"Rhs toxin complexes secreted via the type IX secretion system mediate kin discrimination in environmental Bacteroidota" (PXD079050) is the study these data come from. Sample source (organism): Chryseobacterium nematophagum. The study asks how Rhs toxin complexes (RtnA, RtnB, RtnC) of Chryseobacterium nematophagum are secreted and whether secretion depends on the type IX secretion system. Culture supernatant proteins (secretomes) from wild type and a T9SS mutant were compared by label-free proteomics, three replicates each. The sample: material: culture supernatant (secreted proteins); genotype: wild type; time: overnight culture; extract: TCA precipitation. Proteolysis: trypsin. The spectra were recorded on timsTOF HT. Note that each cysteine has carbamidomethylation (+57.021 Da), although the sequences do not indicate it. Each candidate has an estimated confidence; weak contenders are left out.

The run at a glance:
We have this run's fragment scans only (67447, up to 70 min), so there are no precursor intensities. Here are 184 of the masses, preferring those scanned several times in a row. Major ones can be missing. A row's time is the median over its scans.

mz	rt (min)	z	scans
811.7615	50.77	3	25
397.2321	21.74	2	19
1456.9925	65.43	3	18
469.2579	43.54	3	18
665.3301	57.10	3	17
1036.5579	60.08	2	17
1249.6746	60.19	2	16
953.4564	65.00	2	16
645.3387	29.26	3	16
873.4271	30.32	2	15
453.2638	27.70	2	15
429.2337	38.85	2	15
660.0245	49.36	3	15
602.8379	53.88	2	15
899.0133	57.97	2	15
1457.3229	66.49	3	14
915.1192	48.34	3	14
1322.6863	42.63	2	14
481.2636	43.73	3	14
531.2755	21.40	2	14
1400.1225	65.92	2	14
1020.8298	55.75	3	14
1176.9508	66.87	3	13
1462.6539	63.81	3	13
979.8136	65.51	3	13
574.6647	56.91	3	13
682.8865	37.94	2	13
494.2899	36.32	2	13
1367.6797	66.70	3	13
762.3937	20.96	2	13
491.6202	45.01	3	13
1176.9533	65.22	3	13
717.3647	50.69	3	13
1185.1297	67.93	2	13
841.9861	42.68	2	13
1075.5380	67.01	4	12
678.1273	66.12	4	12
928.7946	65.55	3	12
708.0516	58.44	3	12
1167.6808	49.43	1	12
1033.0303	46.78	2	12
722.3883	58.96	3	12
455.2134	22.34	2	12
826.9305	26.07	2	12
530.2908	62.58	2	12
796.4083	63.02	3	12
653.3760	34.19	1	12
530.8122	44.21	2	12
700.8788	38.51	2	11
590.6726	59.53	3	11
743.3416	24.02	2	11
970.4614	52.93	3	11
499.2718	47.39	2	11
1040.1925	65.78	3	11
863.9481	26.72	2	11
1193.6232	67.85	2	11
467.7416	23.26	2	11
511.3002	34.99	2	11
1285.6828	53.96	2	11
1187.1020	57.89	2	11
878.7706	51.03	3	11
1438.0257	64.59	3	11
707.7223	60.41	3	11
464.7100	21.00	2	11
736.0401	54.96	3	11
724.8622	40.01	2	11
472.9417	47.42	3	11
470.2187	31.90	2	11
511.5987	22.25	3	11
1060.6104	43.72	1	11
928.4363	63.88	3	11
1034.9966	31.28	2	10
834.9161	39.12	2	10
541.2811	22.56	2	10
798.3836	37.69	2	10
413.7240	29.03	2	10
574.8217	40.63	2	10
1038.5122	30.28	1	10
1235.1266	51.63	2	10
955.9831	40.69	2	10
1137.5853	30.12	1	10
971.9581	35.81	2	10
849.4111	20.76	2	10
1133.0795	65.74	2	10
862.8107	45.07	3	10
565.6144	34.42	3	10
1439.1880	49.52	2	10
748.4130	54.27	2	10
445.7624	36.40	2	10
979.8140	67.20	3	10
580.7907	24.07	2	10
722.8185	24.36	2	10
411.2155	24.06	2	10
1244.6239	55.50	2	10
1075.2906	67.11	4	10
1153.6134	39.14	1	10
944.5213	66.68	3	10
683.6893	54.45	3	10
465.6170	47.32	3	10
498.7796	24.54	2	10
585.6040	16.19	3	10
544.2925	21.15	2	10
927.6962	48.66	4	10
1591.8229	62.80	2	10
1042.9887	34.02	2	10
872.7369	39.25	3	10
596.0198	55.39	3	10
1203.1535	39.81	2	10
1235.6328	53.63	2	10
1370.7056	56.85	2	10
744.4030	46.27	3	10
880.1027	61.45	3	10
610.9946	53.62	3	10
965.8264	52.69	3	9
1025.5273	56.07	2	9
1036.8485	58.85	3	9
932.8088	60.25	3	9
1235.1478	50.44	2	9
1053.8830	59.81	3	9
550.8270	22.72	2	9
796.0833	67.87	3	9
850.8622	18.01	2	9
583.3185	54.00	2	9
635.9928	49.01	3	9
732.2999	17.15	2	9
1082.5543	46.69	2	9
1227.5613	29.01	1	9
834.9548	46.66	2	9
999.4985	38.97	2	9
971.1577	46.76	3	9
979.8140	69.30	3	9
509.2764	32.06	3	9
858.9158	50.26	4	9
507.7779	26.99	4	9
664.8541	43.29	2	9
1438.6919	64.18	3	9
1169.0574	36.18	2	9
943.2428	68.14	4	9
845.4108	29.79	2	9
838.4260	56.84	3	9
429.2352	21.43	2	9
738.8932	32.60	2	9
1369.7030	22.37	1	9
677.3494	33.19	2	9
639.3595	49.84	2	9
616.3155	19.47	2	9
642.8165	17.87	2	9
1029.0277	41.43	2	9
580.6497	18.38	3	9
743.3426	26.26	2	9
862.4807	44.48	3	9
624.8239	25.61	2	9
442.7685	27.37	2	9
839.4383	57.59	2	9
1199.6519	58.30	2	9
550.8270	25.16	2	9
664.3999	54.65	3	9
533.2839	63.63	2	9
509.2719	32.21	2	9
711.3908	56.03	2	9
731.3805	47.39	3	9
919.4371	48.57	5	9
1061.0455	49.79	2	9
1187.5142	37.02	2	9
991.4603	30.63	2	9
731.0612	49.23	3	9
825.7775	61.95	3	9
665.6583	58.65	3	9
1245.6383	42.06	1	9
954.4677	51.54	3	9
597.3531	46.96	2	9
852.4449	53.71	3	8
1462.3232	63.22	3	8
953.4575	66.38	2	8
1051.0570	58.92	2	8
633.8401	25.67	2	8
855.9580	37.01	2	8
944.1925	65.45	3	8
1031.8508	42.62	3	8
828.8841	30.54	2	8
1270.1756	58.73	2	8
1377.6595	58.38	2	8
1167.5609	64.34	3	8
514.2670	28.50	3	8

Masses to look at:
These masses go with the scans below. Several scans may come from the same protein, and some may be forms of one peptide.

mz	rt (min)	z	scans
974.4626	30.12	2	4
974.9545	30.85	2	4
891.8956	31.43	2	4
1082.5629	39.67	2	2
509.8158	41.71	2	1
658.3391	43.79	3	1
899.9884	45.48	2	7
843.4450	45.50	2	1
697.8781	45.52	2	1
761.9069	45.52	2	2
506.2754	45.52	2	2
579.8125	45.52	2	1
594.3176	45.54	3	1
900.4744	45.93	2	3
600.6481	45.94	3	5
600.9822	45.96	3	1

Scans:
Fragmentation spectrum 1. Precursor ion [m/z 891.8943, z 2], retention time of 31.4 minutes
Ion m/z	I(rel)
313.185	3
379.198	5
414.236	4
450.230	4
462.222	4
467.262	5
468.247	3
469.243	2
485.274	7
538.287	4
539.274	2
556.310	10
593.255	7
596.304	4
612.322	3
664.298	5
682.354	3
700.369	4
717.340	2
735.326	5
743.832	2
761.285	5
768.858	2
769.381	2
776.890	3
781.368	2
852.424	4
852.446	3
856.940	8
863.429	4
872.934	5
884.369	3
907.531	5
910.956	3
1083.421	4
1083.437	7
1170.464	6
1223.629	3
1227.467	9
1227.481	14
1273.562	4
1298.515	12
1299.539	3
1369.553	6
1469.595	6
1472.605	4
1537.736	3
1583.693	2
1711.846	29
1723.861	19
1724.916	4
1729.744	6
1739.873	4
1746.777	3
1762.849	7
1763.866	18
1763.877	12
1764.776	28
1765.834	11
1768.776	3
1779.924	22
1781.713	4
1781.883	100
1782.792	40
What each peak is: y4 462.222; y5 593.255; y6 664.298; y7 735.326; y10 1083.421; y11 1170.464; y12 1227.481; y13 1298.515; y14 1369.553; y16 1583.693; b3 313.185; b4 414.236; b5 485.274; b6 556.310; b8 700.369; b5-H2O 467.262; b5-NH3 468.247; b6-NH3 539.274; b7-NH3 596.304; b8-H2O 682.354; parent 1782.792
Candidates, best first: {"QAITAAGSGCMAAMDAEK": "very strong, 99%"}

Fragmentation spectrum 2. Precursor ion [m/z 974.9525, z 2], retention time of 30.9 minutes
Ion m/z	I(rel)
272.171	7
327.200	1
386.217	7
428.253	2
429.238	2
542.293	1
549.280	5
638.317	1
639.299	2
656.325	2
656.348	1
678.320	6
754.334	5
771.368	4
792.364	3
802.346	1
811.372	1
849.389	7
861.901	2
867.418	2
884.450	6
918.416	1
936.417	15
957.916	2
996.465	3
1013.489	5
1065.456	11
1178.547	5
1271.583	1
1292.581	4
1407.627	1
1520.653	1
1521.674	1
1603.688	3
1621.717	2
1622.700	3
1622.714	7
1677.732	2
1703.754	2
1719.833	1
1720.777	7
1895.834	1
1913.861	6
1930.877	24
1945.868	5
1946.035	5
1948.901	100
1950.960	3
What each peak is: y2 272.171; y3 386.217; y4 549.280; y5 678.320; y6 792.364; y7 849.389; y8 936.417; y9 1065.456; y10 1178.547; y12 1407.627; y13 1521.674; y14 1622.700; y16 2+ 918.416; b3 327.200; b4 428.253; b5 542.293; b6 656.325; b7 771.368; b8 884.450; b9 1013.489; b12 1271.583; b15 1677.732; y15-H2O 1703.754; b6-H2O 638.317; b6-NH3 639.299; b7-NH3 754.334; b8-NH3 867.418; b9-NH3 996.465; parent 1948.901
Candidates, best first: {"INVTNNN(+0.98)LESGNEYNPR": "weak, 50%", "INVTNN(+0.98)NLESGNEYNPR": "weak, 40%"}

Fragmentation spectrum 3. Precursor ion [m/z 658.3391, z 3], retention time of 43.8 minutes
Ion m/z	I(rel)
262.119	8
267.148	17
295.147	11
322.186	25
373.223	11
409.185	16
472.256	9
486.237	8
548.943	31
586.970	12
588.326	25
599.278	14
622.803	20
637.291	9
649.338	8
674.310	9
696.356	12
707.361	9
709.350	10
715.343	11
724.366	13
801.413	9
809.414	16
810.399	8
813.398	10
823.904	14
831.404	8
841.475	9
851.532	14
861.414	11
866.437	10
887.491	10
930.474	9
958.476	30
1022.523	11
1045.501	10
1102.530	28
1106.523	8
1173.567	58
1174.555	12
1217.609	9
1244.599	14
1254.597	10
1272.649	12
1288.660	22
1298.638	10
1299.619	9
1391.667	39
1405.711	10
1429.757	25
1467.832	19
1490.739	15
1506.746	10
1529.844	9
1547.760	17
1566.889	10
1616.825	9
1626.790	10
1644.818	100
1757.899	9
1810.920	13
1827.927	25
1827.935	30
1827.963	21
What each peak is: y4 588.326; y6 831.404; y7 930.474; y8 1045.501; y9 1102.530; y10 1173.567; y11 1244.599; y11 2+ 622.803; y12 1391.667; y13 1490.739; y14 1547.760; y15 1644.818; y15 3+ 548.943; y16 1757.899; y6-H2O 813.398; y15-H2O 1626.790; b16-H2O 2+ 809.414; int PGVFA 472.256
Candidates, best first: {"TNLPGVFAAGDVQDHIYR": "very strong, 99%"}

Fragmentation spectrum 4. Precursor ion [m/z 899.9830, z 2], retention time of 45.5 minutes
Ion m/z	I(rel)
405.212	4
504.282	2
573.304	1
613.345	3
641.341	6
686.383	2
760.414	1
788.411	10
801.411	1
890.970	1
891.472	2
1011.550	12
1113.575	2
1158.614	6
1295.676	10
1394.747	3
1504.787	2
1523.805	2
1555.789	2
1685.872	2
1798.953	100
What each peak is: y5 573.304; y6 686.383; y7 801.411; y9 1011.550; y10 1158.614; y11 1295.676; y12 1394.747; y14 1685.872; b3 405.212; b4 504.282; b5 641.341; b6 788.411; b9 1113.575; b13 1555.789; y13-H2O 1504.787; a5 613.345; a6 760.414; parent-H2O 2+ 890.970; parent-NH3 2+ 891.472; parent 1798.953
Candidates, best first: {"IYQVHFPIDISNQPK": "very strong, 99%"}

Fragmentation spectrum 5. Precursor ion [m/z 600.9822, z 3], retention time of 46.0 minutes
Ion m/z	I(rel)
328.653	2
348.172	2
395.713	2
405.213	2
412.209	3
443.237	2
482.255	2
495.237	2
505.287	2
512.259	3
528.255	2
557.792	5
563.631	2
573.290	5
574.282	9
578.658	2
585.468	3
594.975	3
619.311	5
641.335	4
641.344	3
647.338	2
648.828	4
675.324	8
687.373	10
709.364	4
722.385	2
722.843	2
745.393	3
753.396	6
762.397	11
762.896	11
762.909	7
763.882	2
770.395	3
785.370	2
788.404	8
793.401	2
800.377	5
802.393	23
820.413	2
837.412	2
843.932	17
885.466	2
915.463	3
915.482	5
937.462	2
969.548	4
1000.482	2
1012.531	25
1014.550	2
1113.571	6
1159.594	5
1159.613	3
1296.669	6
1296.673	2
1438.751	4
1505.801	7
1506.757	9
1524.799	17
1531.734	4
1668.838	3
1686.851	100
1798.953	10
What each peak is: y5 574.282; y6 687.373; y7 802.393; y8 915.482; y9 1012.531; y10 1159.594; y11 1296.669; y11 2+ 648.828; y13 2+ 762.397; y14 1686.851; y14 2+ 843.932; b3 405.213; b5 641.344; b6 788.404; b7 885.466; b7 2+ 443.237; b9 1113.571; y7-NH3 785.370; y13-H2O 1505.801; y13-NH3 1506.757; y13-H2O 2+ 753.396; y14-H2O 1668.838; b6-H2O 770.395; parent-NH3 3+ 594.975; int QVHF 512.259; int YQVH 528.255; y13 2+ 13C 762.896
Candidates, best first: {"IYQVHFPIDISN(+0.98)QPK isolated at M+1": "very weak, 20%", "IYQVHFPIDISNQ(+0.98)PK isolated at M+1": "very weak, 5%"}

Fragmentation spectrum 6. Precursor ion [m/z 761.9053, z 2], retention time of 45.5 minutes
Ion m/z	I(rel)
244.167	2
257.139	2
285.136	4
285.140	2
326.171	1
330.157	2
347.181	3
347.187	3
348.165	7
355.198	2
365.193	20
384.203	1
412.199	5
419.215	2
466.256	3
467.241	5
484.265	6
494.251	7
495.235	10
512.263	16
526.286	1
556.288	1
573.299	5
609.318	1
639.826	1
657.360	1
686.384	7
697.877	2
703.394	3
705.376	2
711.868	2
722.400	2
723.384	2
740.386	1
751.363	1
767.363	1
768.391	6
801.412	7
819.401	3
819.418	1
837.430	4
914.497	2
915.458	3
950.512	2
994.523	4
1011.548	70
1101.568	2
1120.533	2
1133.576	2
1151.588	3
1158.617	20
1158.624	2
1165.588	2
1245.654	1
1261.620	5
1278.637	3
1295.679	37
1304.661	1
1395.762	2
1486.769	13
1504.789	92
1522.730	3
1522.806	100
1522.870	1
Against scan 4, this peptide measures about 276.16 Da lighter. Shared peaks include scan 4's y5, y6, y7, y9, y10 and y11. Shifted by that mass: scan 4's b5 to 365.193 (b3 here), b6 to 512.263 (b4 here), b9 to 837.430 (b7 here).
What each peak is: y2 244.167; y5 573.299; y6 686.384; y7 801.412; y8 914.497; y9 1011.548; y10 1158.617; y11 1295.679; y12 2+ 697.877; b3 365.193; b4 512.263; b5 609.318; b6 722.400; b7 837.430; b7 2+ 419.215; b8 950.512; b10 1151.588; y3-NH3 355.198; y9-NH3 994.523; y11-NH3 2+ 639.826; b3-H2O 347.181; b3-NH3 348.165; b4-H2O 494.251; b4-NH3 495.235; b6-NH3 705.376; b7-H2O 819.418; b10-H2O 1133.576; a4 484.265; parent 1522.806; int HF-CO 257.139; int HF 285.136; int PID 326.171; int VHF 384.203; int PIDIS 526.286
Candidates, best first: {"QVHFPIDISNQPK": "very strong, 99%"}

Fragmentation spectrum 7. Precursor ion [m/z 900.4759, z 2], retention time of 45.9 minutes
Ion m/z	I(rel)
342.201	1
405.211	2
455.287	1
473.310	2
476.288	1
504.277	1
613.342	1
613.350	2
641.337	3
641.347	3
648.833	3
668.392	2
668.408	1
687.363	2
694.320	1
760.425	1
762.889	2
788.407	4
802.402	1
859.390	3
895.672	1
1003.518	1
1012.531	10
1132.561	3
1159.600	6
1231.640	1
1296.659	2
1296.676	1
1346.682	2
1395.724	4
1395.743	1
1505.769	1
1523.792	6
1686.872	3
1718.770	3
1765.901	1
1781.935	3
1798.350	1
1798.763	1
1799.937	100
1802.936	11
Against scan 4, this peptide measures about 0.99 Da heavier. Shared peaks include scan 4's b3, b4, b5 and b6. Moved by the same mass: that scan's y6 to 687.363, y7 to 802.402, y9 to 1012.531, y10 to 1159.600, y11 to 1296.659.
What each peak is: y6 687.363; y7 802.402; y9 1012.531; y10 1159.600; y11 1296.659; y11 2+ 648.833; y12 1395.724; y13 1523.792; y14 1686.872; b3 405.211; b4 504.277; b5 641.337; b6 788.407; y13-H2O 1505.769; a4 476.288; a5 613.342; parent 1799.937; int IDI 342.201
Candidates, best first: {"IYQVHFPIDISNQ(+0.98)PK": "weak, 55%", "IYQVHFPIDISN(+0.98)QPK": "very weak, 25%"}

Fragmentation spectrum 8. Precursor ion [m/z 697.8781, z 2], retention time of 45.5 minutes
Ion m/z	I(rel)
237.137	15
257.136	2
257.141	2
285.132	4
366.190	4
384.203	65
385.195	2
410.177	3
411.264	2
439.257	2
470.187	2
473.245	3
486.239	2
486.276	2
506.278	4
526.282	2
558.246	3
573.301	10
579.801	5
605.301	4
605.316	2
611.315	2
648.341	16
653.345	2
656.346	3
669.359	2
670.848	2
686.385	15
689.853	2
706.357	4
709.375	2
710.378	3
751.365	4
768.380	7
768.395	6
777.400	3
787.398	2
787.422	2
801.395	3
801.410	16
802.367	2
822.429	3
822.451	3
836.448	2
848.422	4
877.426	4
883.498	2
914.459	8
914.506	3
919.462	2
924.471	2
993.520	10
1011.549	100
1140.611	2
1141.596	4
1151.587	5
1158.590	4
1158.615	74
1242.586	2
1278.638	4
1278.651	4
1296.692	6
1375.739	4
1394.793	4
Relative to scan 6, this peptide measures about 128.05 Da lighter. The peaks in common include scan 6's y5, y6, y7, y8, y9 and y10. Moved by the same mass: scan 6's b3 to 237.137 (b2 here), b4 to 384.203 (b3 here), b7 to 709.375 (b6 here), b8 to 822.451 (b7 here).
What each peak is: y5 573.301; y6 686.385; y7 801.410; y8 914.506; y9 1011.549; y9 2+ 506.278; y10 1158.615; y11 2+ 648.341; b2 237.137; b3 384.203; b6 709.375; b7 822.451; b10 1151.587; y6-NH3 669.359; y10-H2O 1140.611; y10-NH3 1141.596; y11-NH3 1278.651; b3-H2O 366.190; int PIDI 439.257
Candidates, best first: {"VHFPIDISNQPK": "very strong, 99%"}

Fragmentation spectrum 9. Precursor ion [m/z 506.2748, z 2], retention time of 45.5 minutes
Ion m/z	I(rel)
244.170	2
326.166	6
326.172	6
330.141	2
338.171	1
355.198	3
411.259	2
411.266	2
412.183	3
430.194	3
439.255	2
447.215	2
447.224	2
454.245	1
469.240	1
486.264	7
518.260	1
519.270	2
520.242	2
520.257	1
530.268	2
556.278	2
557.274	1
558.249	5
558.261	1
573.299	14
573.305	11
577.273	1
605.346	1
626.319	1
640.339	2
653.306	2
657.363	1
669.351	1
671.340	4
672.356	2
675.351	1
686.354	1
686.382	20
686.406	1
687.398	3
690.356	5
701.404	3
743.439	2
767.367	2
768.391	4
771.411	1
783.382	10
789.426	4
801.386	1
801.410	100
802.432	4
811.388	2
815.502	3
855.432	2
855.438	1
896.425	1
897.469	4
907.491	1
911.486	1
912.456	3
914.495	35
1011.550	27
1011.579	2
Relative to scan 8, the neutral mass is about 383.21 Da lighter. Shared peaks include that scan's y5, y6, y7 and y8. Moved by the same mass: that scan's b6 to 326.172 (b3 here), b7 to 439.255 (b4 here), b10 to 768.391 (b7 here).
What each peak is: y2 244.170; y4 486.264; y5 573.299; y6 686.382; y7 801.410; y8 914.495; b3 326.172; b4 439.255; b6 640.339; b7 768.391; y3-NH3 355.198; y4-NH3 469.240; y5-NH3 556.278; y6-NH3 669.351; y8-NH3 897.469; a4 411.259; parent 1011.550; int SNQ 330.141; int DISN 430.194
Candidates, best first: {"PIDISNQPK": "strong, 85%", "PIDLSNQPK": "very weak, 10%"}

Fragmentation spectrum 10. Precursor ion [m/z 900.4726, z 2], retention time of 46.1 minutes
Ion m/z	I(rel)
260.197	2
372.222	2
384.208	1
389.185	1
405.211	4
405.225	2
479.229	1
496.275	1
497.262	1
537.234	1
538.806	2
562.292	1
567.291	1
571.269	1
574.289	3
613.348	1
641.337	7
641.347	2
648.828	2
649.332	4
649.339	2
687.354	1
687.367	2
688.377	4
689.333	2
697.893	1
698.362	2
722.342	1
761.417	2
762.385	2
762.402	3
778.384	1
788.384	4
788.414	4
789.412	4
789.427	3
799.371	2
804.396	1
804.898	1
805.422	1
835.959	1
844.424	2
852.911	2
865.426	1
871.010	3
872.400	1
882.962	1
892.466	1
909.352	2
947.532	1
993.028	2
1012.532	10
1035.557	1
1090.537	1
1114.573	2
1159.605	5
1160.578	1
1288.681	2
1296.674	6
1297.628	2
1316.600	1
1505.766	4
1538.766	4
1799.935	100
Compared with scan 4, this peptide measures about 0.98 Da heavier. The peaks in common include that scan's b3, b5 and b6. Shifted by that mass: scan 4's y5 to 574.289, y6 to 687.367, y9 to 1012.532, y10 to 1159.605, y11 to 1296.674.
What each peak is: y3 372.222; y5 574.289; y6 687.367; y9 1012.532; y10 1159.605; y11 1296.674; y11 2+ 648.828; y12 2+ 698.362; y13 2+ 762.402; b3 405.211; b5 641.337; b6 788.414; y13-H2O 1505.766; b13-H2O 1538.766; a5 613.348; parent 1799.935
Candidates, best first: {"IYQVHFPIDISN(+0.98)QPK": "weak, 55%", "IYQVHFPIDISNQ(+0.98)PK": "very weak, 20%"}

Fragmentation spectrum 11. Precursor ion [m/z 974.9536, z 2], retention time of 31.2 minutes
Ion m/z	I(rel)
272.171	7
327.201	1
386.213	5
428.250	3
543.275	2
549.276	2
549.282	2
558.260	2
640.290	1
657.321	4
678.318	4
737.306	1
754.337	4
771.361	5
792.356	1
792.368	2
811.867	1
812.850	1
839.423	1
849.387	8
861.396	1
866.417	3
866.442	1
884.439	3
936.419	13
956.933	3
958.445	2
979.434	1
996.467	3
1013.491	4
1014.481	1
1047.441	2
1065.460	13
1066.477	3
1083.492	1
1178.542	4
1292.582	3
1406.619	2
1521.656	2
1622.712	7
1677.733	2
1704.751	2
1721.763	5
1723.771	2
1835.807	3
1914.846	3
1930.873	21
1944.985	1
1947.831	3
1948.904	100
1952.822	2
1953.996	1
What each peak is: y2 272.171; y3 386.213; y4 549.276; y5 678.318; y6 792.368; y7 849.387; y8 936.419; y9 1065.460; y10 1178.542; y11 1292.582; y12 1406.619; y13 1521.656; y14 1622.712; y14 2+ 811.867; y15 1721.763; y15 2+ 861.396; y16 1835.807; b3 327.201; b4 428.250; b5 543.275; b6 657.321; b7 771.361; b8 884.439; b9 1013.491; b15 1677.733; y9-H2O 1047.441; y15-NH3 1704.751; b6-NH3 640.290; b7-NH3 754.337; b8-H2O 866.442; b9-NH3 996.467; b10-NH3 1083.492; parent 1948.904
Candidates, best first: {"INVTN(+0.98)NNLESGNEYNPR": "very strong, 98%"}

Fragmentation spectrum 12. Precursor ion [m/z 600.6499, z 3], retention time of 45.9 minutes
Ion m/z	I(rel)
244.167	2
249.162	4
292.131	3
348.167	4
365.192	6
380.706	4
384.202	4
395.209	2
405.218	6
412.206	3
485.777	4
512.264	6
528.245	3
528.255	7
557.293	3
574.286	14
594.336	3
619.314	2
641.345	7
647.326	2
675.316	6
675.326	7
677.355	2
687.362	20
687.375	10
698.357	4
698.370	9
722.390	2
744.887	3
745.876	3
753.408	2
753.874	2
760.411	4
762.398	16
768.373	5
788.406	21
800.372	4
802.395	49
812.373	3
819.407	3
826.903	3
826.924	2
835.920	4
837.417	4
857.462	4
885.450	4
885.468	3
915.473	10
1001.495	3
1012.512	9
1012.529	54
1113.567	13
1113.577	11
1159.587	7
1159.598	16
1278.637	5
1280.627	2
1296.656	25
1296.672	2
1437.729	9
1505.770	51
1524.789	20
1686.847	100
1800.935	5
Relative to scan 4, the neutral mass is about 0.98 Da heavier. Shared peaks include scan 4's b3, b5, b6 and b9. Shifted by that mass: that scan's y5 to 574.286, y6 to 687.362, y7 to 802.395, y9 to 1012.529, y10 to 1159.598.
What each peak is: y2 244.167; y5 574.286; y6 687.362; y7 802.395; y8 915.473; y9 1012.529; y10 1159.598; y11 1296.656; y12 2+ 698.370; y13 2+ 762.398; y14 1686.847; b3 405.218; b5 641.345; b6 788.406; b7 885.468; b9 1113.577; b9 2+ 557.293; y11-H2O 1278.637; y13-H2O 1505.770; y13-NH3 2+ 753.874; a2 249.162; a6 760.411; int YQ 292.131; int QVH 365.192; int VHF 384.202; int QVHF 512.264; int YQVH 528.255
Candidates, best first: {"IYQVHFPIDISNQ(+0.98)PK": "weak, 55%", "IYQVHFPIDISN(+0.98)QPK": "weak, 40%"}

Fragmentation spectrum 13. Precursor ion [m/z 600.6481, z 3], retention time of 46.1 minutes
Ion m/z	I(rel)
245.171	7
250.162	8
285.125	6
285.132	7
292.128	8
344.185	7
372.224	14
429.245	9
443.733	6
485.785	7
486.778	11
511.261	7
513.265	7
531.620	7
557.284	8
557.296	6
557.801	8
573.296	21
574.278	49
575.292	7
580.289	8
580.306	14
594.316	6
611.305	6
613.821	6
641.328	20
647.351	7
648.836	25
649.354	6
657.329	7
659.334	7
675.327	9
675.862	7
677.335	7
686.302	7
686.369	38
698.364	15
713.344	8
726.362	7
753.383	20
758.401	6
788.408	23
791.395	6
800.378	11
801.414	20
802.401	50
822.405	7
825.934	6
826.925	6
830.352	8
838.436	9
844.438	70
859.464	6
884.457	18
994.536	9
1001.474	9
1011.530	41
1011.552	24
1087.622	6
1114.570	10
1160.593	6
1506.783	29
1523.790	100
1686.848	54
Against scan 4, the neutral mass is about 0.97 Da heavier. Shared peaks include scan 4's b5 and b6. Shifted by that mass: that scan's y5 to 574.278, y7 to 802.401, y14 to 1686.848.
What each peak is: y3 372.224; y5 574.278; y6 2+ 344.185; y7 802.401; y10 2+ 580.306; y11 2+ 648.836; y12 2+ 698.364; y13 1523.790; y14 1686.848; b5 641.328; b6 788.408; b9 2+ 557.284; b10 2+ 613.821; y9-H2O 994.536; y13-NH3 1506.783; y13-H2O 2+ 753.383; int HF 285.132; int YQ 292.128
Candidates, best first: {"IYQVHFPIDISN(+0.98)QPK": "strong, 90%"}

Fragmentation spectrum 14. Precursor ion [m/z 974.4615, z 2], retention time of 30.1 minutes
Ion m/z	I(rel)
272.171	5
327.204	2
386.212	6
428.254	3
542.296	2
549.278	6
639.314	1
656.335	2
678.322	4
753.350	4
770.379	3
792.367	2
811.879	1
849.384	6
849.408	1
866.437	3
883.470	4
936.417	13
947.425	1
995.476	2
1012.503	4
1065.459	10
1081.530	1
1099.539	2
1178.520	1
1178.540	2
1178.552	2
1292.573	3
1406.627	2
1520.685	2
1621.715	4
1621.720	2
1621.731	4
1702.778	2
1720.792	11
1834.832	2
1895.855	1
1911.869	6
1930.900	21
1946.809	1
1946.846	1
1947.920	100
Against scan 11, the neutral mass is about 0.98 Da lighter. Recurring here: scan 11's y5, y6, y7, y8, y9, y10, y11 and y12. Moved by the same mass: scan 11's b5 to 542.296, b6 to 656.335, b7 to 770.379, b8 to 883.470, b9 to 1012.503.
What each peak is: y2 272.171; y3 386.212; y4 549.278; y5 678.322; y6 792.367; y7 849.384; y8 936.417; y9 1065.459; y10 1178.540; y11 1292.573; y12 1406.627; y13 1520.685; y14 1621.720; y15 1720.792; y16 1834.832; b3 327.204; b4 428.254; b5 542.296; b6 656.335; b7 770.379; b8 883.470; b9 1012.503; b10 1099.539; y15-H2O 1702.778; b6-NH3 639.314; b7-NH3 753.350; b8-NH3 866.437; b9-NH3 995.476; b10-H2O 1081.530; parent 1947.920
Candidates, best first: {"INVTNNNLESGNEYNPR": "very strong, 99%"}

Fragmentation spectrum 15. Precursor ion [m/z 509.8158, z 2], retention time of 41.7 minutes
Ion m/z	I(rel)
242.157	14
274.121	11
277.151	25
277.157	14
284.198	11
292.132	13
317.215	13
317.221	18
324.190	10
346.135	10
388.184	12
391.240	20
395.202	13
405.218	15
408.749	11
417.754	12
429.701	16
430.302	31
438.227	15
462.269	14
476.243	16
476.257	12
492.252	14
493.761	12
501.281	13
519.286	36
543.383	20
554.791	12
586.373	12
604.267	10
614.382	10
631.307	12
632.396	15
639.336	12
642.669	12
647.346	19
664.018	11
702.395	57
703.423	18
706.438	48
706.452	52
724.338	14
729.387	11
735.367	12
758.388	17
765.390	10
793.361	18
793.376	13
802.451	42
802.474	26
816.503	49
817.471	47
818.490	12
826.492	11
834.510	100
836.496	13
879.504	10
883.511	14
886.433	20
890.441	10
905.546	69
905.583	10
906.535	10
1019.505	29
What each peak is: y3 317.221; y4 430.302; y5 543.383; y6 706.452; y7 834.510; y7 2+ 417.754; y8 905.546; b4 476.257; y7-NH3 817.471; int LLG 284.198
Candidates, best first: {"LAQYILLGK": "very strong, 99%"}

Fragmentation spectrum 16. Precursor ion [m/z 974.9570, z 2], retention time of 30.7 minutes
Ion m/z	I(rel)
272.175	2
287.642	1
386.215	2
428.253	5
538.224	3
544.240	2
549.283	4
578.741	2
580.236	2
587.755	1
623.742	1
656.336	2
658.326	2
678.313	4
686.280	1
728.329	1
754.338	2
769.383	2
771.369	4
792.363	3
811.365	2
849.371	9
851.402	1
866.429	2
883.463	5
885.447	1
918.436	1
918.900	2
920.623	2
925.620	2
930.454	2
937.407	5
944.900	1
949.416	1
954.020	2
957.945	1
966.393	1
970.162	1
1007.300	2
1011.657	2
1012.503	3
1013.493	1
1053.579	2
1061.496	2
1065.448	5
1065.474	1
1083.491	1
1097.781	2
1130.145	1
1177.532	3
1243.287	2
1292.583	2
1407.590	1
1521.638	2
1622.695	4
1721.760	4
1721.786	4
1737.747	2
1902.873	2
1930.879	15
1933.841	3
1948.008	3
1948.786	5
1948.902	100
What each peak is: y2 272.175; y3 386.215; y4 549.283; y5 678.313; y6 792.363; y7 849.371; y9 1065.448; y12 1407.590; y13 1521.638; y14 1622.695; y15 1721.760; b4 428.253; b6 656.336; b7 771.369; b9 1013.493; b7-NH3 754.338; b8-H2O 866.429; b10-NH3 1083.491; parent 1948.902
Candidates, best first: {"INVTNNN(+0.98)LESGNEYNPR": "weak, 45%", "INVTNN(+0.98)NLESGNEYNPR": "very weak, 30%", "INVTN(+0.98)NNLESGNEYNPR": "very weak, 20%"}

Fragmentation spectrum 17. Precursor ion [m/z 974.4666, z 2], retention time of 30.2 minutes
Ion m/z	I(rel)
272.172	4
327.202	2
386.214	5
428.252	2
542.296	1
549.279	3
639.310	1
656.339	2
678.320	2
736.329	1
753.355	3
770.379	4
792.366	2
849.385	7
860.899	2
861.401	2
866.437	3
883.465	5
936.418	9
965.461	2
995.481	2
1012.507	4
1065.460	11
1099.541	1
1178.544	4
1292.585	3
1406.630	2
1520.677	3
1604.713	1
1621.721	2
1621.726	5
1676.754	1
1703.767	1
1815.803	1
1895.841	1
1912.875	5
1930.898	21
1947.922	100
The same precursor as scan 14 and at about the same time. The peaks in common include scan 14's y7, y8, y9, y10, y11, y12, y13 and y14.
What each peak is: y2 272.172; y3 386.214; y4 549.279; y5 678.320; y6 792.366; y7 849.385; y8 936.418; y9 1065.460; y10 1178.544; y11 1292.585; y12 1406.630; y13 1520.677; y14 1621.721; y15 2+ 860.899; b3 327.202; b4 428.252; b5 542.296; b6 656.339; b7 770.379; b8 883.465; b9 1012.507; b10 1099.541; b15 1676.754; y15-NH3 1703.767; b6-NH3 639.310; b7-NH3 753.355; b8-NH3 866.437; b9-NH3 995.481; parent-H2O 2+ 965.461; parent 1947.922; y15 2+ 13C 861.401
Candidates, best first: {"INVTNNNLESGNEYNPR": "very strong, 99%"}

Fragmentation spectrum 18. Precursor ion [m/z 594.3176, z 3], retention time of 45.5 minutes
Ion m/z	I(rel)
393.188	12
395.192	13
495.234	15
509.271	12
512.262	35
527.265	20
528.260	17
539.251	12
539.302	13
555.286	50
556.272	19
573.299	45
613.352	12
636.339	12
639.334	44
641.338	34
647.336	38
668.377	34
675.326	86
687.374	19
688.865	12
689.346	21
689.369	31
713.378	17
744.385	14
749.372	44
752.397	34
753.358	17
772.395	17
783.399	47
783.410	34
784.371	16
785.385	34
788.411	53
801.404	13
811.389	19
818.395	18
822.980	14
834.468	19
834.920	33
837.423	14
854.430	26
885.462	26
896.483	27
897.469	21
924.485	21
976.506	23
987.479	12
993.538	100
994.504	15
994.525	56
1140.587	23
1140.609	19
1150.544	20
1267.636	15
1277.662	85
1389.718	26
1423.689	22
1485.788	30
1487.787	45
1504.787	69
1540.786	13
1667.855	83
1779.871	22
What each peak is: none
Candidates, best first: no confident match

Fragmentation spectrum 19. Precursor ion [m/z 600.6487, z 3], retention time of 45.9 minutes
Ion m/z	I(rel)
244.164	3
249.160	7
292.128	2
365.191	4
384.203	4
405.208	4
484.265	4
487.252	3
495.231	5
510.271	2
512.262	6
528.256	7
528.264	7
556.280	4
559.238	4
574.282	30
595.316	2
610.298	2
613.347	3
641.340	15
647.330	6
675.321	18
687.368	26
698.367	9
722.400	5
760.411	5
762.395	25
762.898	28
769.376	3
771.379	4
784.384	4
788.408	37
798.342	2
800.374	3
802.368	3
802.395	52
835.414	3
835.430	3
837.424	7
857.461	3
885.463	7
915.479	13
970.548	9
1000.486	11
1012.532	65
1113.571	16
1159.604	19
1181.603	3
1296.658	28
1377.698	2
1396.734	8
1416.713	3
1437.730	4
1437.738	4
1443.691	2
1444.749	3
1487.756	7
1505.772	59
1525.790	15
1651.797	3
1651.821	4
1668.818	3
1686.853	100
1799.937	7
The same precursor as scan 13 and at about the same time. A modification may sit on another residue here, which would move the fragments between the two sites. The peaks in common include that scan's b5, b6, y5, y7, y12 2+ and y14.
What each peak is: y2 244.164; y4 487.252; y5 574.282; y6 687.368; y7 802.395; y8 915.479; y9 1012.532; y10 1159.604; y11 1296.658; y12 2+ 698.367; y13 2+ 762.395; y14 1686.853; b5 641.340; b6 788.408; b7 885.463; b9 1113.571; y7-H2O 784.384; y13-H2O 1505.772; y14-NH3 2+ 835.414; b6-NH3 771.379; a2 249.160; a5 613.347; a6 760.411; a7 857.461; parent 1799.937; int YQ 292.128; int QVH 365.191; int VHF 384.203; int QVHF 512.262; int YQVH 528.256; y13 2+ 13C 762.898
Candidates, best first: {"IYQVHFPIDISNQ(+0.98)PK": "weak, 50%", "IYQVHFPIDISN(+0.98)QPK": "weak, 45%"}

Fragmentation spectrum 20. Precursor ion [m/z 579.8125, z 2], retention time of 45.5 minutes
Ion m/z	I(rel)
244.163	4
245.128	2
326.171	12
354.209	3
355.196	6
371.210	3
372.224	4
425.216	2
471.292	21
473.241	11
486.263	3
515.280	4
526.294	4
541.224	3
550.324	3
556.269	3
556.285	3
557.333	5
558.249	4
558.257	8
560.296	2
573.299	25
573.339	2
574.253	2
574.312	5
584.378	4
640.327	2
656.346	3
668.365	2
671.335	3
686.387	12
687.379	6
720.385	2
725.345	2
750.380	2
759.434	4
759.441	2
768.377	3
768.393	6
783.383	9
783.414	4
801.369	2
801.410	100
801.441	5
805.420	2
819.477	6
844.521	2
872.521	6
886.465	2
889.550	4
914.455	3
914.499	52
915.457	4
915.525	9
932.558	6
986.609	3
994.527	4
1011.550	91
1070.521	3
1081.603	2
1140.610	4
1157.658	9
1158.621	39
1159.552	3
Against scan 9, this peptide measures about 147.08 Da heavier. Shared peaks include scan 9's y2, y4, y5, y6, y7 and y8. Shifted by that mass: that scan's b3 to 473.241 (b4 here), b7 to 915.457 (b8 here).
What each peak is: y2 244.163; y3 372.224; y4 486.263; y5 573.299; y6 686.387; y7 801.410; y8 914.499; y9 1011.550; b2 245.128; b4 473.241; b8 915.457; y3-NH3 355.196; y5-NH3 556.269; y6-H2O 668.365; y7-H2O 783.414; y9-NH3 994.527; parent 1158.621; int PID 326.171; int PIDISN 640.327
Candidates, best first: {"FPIDISNQPK": "very strong, 99%"}

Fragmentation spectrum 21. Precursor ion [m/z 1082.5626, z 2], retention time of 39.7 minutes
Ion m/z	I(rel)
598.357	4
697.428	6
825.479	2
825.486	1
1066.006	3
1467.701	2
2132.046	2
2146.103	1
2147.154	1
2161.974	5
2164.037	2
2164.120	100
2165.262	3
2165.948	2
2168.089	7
What each peak is: y15 1467.701; b6 598.357; b7 697.428; b9 825.479; parent 2164.120
Candidates, best first: {"GKDVVVVGAGDTAAEEATYLAK": "weak, 60%"}

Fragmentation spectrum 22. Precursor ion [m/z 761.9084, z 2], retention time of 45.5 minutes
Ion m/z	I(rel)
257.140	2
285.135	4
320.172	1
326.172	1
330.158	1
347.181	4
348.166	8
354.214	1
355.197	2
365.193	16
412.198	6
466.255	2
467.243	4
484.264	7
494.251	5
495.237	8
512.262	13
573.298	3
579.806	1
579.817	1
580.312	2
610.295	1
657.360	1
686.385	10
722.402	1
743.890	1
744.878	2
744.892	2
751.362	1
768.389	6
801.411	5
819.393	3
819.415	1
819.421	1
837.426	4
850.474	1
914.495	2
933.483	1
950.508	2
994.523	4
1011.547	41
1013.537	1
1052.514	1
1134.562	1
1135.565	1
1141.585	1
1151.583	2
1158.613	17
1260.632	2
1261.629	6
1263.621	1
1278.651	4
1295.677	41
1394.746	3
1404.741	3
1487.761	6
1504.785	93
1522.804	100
Same precursor as scan 6 and at about the same time. The peaks in common include scan 6's b10, y5, y6, y7, y8, y9, y10 and y11.
What each peak is: y5 573.298; y6 686.385; y7 801.411; y8 914.495; y9 1011.547; y10 1158.613; y10 2+ 579.806; y11 1295.677; y12 1394.746; b3 365.193; b4 512.262; b6 722.402; b7 837.426; b8 950.508; b10 1151.583; y3-H2O 354.214; y3-NH3 355.197; y9-NH3 994.523; y10-NH3 1141.585; y11-NH3 1278.651; b3-H2O 347.181; b3-NH3 348.166; b4-H2O 494.251; b4-NH3 495.237; b7-H2O 819.415; b8-NH3 933.483; b8-NH3 2+ 467.243; b10-NH3 1134.562; b11-H2O 1261.629; a4 484.264; parent 1522.804; int HF-CO 257.140; int HF 285.135; int PID 326.172; b10-NH3 13C 1135.565
Candidates, best first: {"QVHFPIDISNQPK": "very strong, 99%"}

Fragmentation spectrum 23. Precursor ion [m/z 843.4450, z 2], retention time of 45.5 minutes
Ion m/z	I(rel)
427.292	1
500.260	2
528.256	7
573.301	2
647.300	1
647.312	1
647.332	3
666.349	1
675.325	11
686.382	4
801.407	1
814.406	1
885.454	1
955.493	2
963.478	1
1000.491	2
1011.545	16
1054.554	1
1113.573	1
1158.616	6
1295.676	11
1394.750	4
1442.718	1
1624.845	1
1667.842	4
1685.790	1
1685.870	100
Compared with scan 4, this peptide measures about 113.08 Da lighter. The peaks in common include that scan's y5, y6, y7, y9, y10, y11 and y12. Shifted by that mass: scan 4's b5 to 528.256 (b4 here), b6 to 675.325 (b5 here), b9 to 1000.491 (b8 here), b13 to 1442.718 (b12 here).
What each peak is: y5 573.301; y6 686.382; y7 801.407; y9 1011.545; y10 1158.616; y11 1295.676; y12 1394.750; b4 528.256; b5 675.325; b7 885.454; b8 1000.491; b9 1113.573; b12 1442.718; a4 500.260; a5 647.332; parent 1685.870
Candidates, best first: {"YQVHFPIDISNQPK": "very strong, 99%"}

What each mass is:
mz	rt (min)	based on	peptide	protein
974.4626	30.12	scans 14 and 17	INVTNNNLESGNEYNPR	T9SS C-terminal target domain-containing protein (A0A3M7LGH3)
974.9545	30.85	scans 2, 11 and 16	INVTN(+0.98)NNLESGNEYNPR	T9SS C-terminal target domain-containing protein (A0A3M7LGH3)
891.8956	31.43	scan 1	QAITAAGSGCMAAMDAEK	trxB
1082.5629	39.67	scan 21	GKDVVVVGAGDTAAEEATYLAK (uncertain)	trxB, if the peptide is right
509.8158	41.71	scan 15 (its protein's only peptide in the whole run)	LAQYILLGK	glgP (rests on one peptide)
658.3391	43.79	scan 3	TNLPGVFAAGDVQDHIYR	trxB
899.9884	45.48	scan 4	IYQVHFPIDISNQPK	T9SS C-terminal target domain-containing protein (A0A3M7LGH3)
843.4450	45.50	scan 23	YQVHFPIDISNQPK	T9SS C-terminal target domain-containing protein (A0A3M7LGH3)
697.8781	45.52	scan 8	VHFPIDISNQPK	T9SS C-terminal target domain-containing protein (A0A3M7LGH3)
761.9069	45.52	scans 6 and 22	QVHFPIDISNQPK	T9SS C-terminal target domain-containing protein (A0A3M7LGH3)
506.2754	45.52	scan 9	PIDISNQPK	T9SS C-terminal target domain-containing protein (A0A3M7LGH3)
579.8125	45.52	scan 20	FPIDISNQPK	T9SS C-terminal target domain-containing protein (A0A3M7LGH3)
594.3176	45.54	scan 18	not assigned	-
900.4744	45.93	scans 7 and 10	IYQVHFPIDISNQ(+0.98)PK (uncertain)	T9SS C-terminal target domain-containing protein (A0A3M7LGH3), if the peptide is right
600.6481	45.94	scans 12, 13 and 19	IYQVHFPIDISN(+0.98)QPK	T9SS C-terminal target domain-containing protein (A0A3M7LGH3)
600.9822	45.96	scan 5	IYQVHFPIDISN(+0.98)QPK isolated at M+1 (only a guess)	T9SS C-terminal target domain-containing protein (A0A3M7LGH3), if the peptide is right

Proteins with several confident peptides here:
- Scans 1 and 3: 2 peptides of Thioredoxin reductase (trxB, A0A3M7TGU9). These scans cover residues 272-307 of its 313 residues. Scan 21 may belong here too.
- Scans 2, 4, 6, 8, 9, 11, 12, 13, 14, 16, 17, 19, 20, 22 and 23: 7 peptides of T9SS C-terminal target domain-containing protein (D1632_04245, A0A3M7LGH3). These scans cover residues 180-211 of its 556 residues. Scans 5, 7 and 10 may belong here too.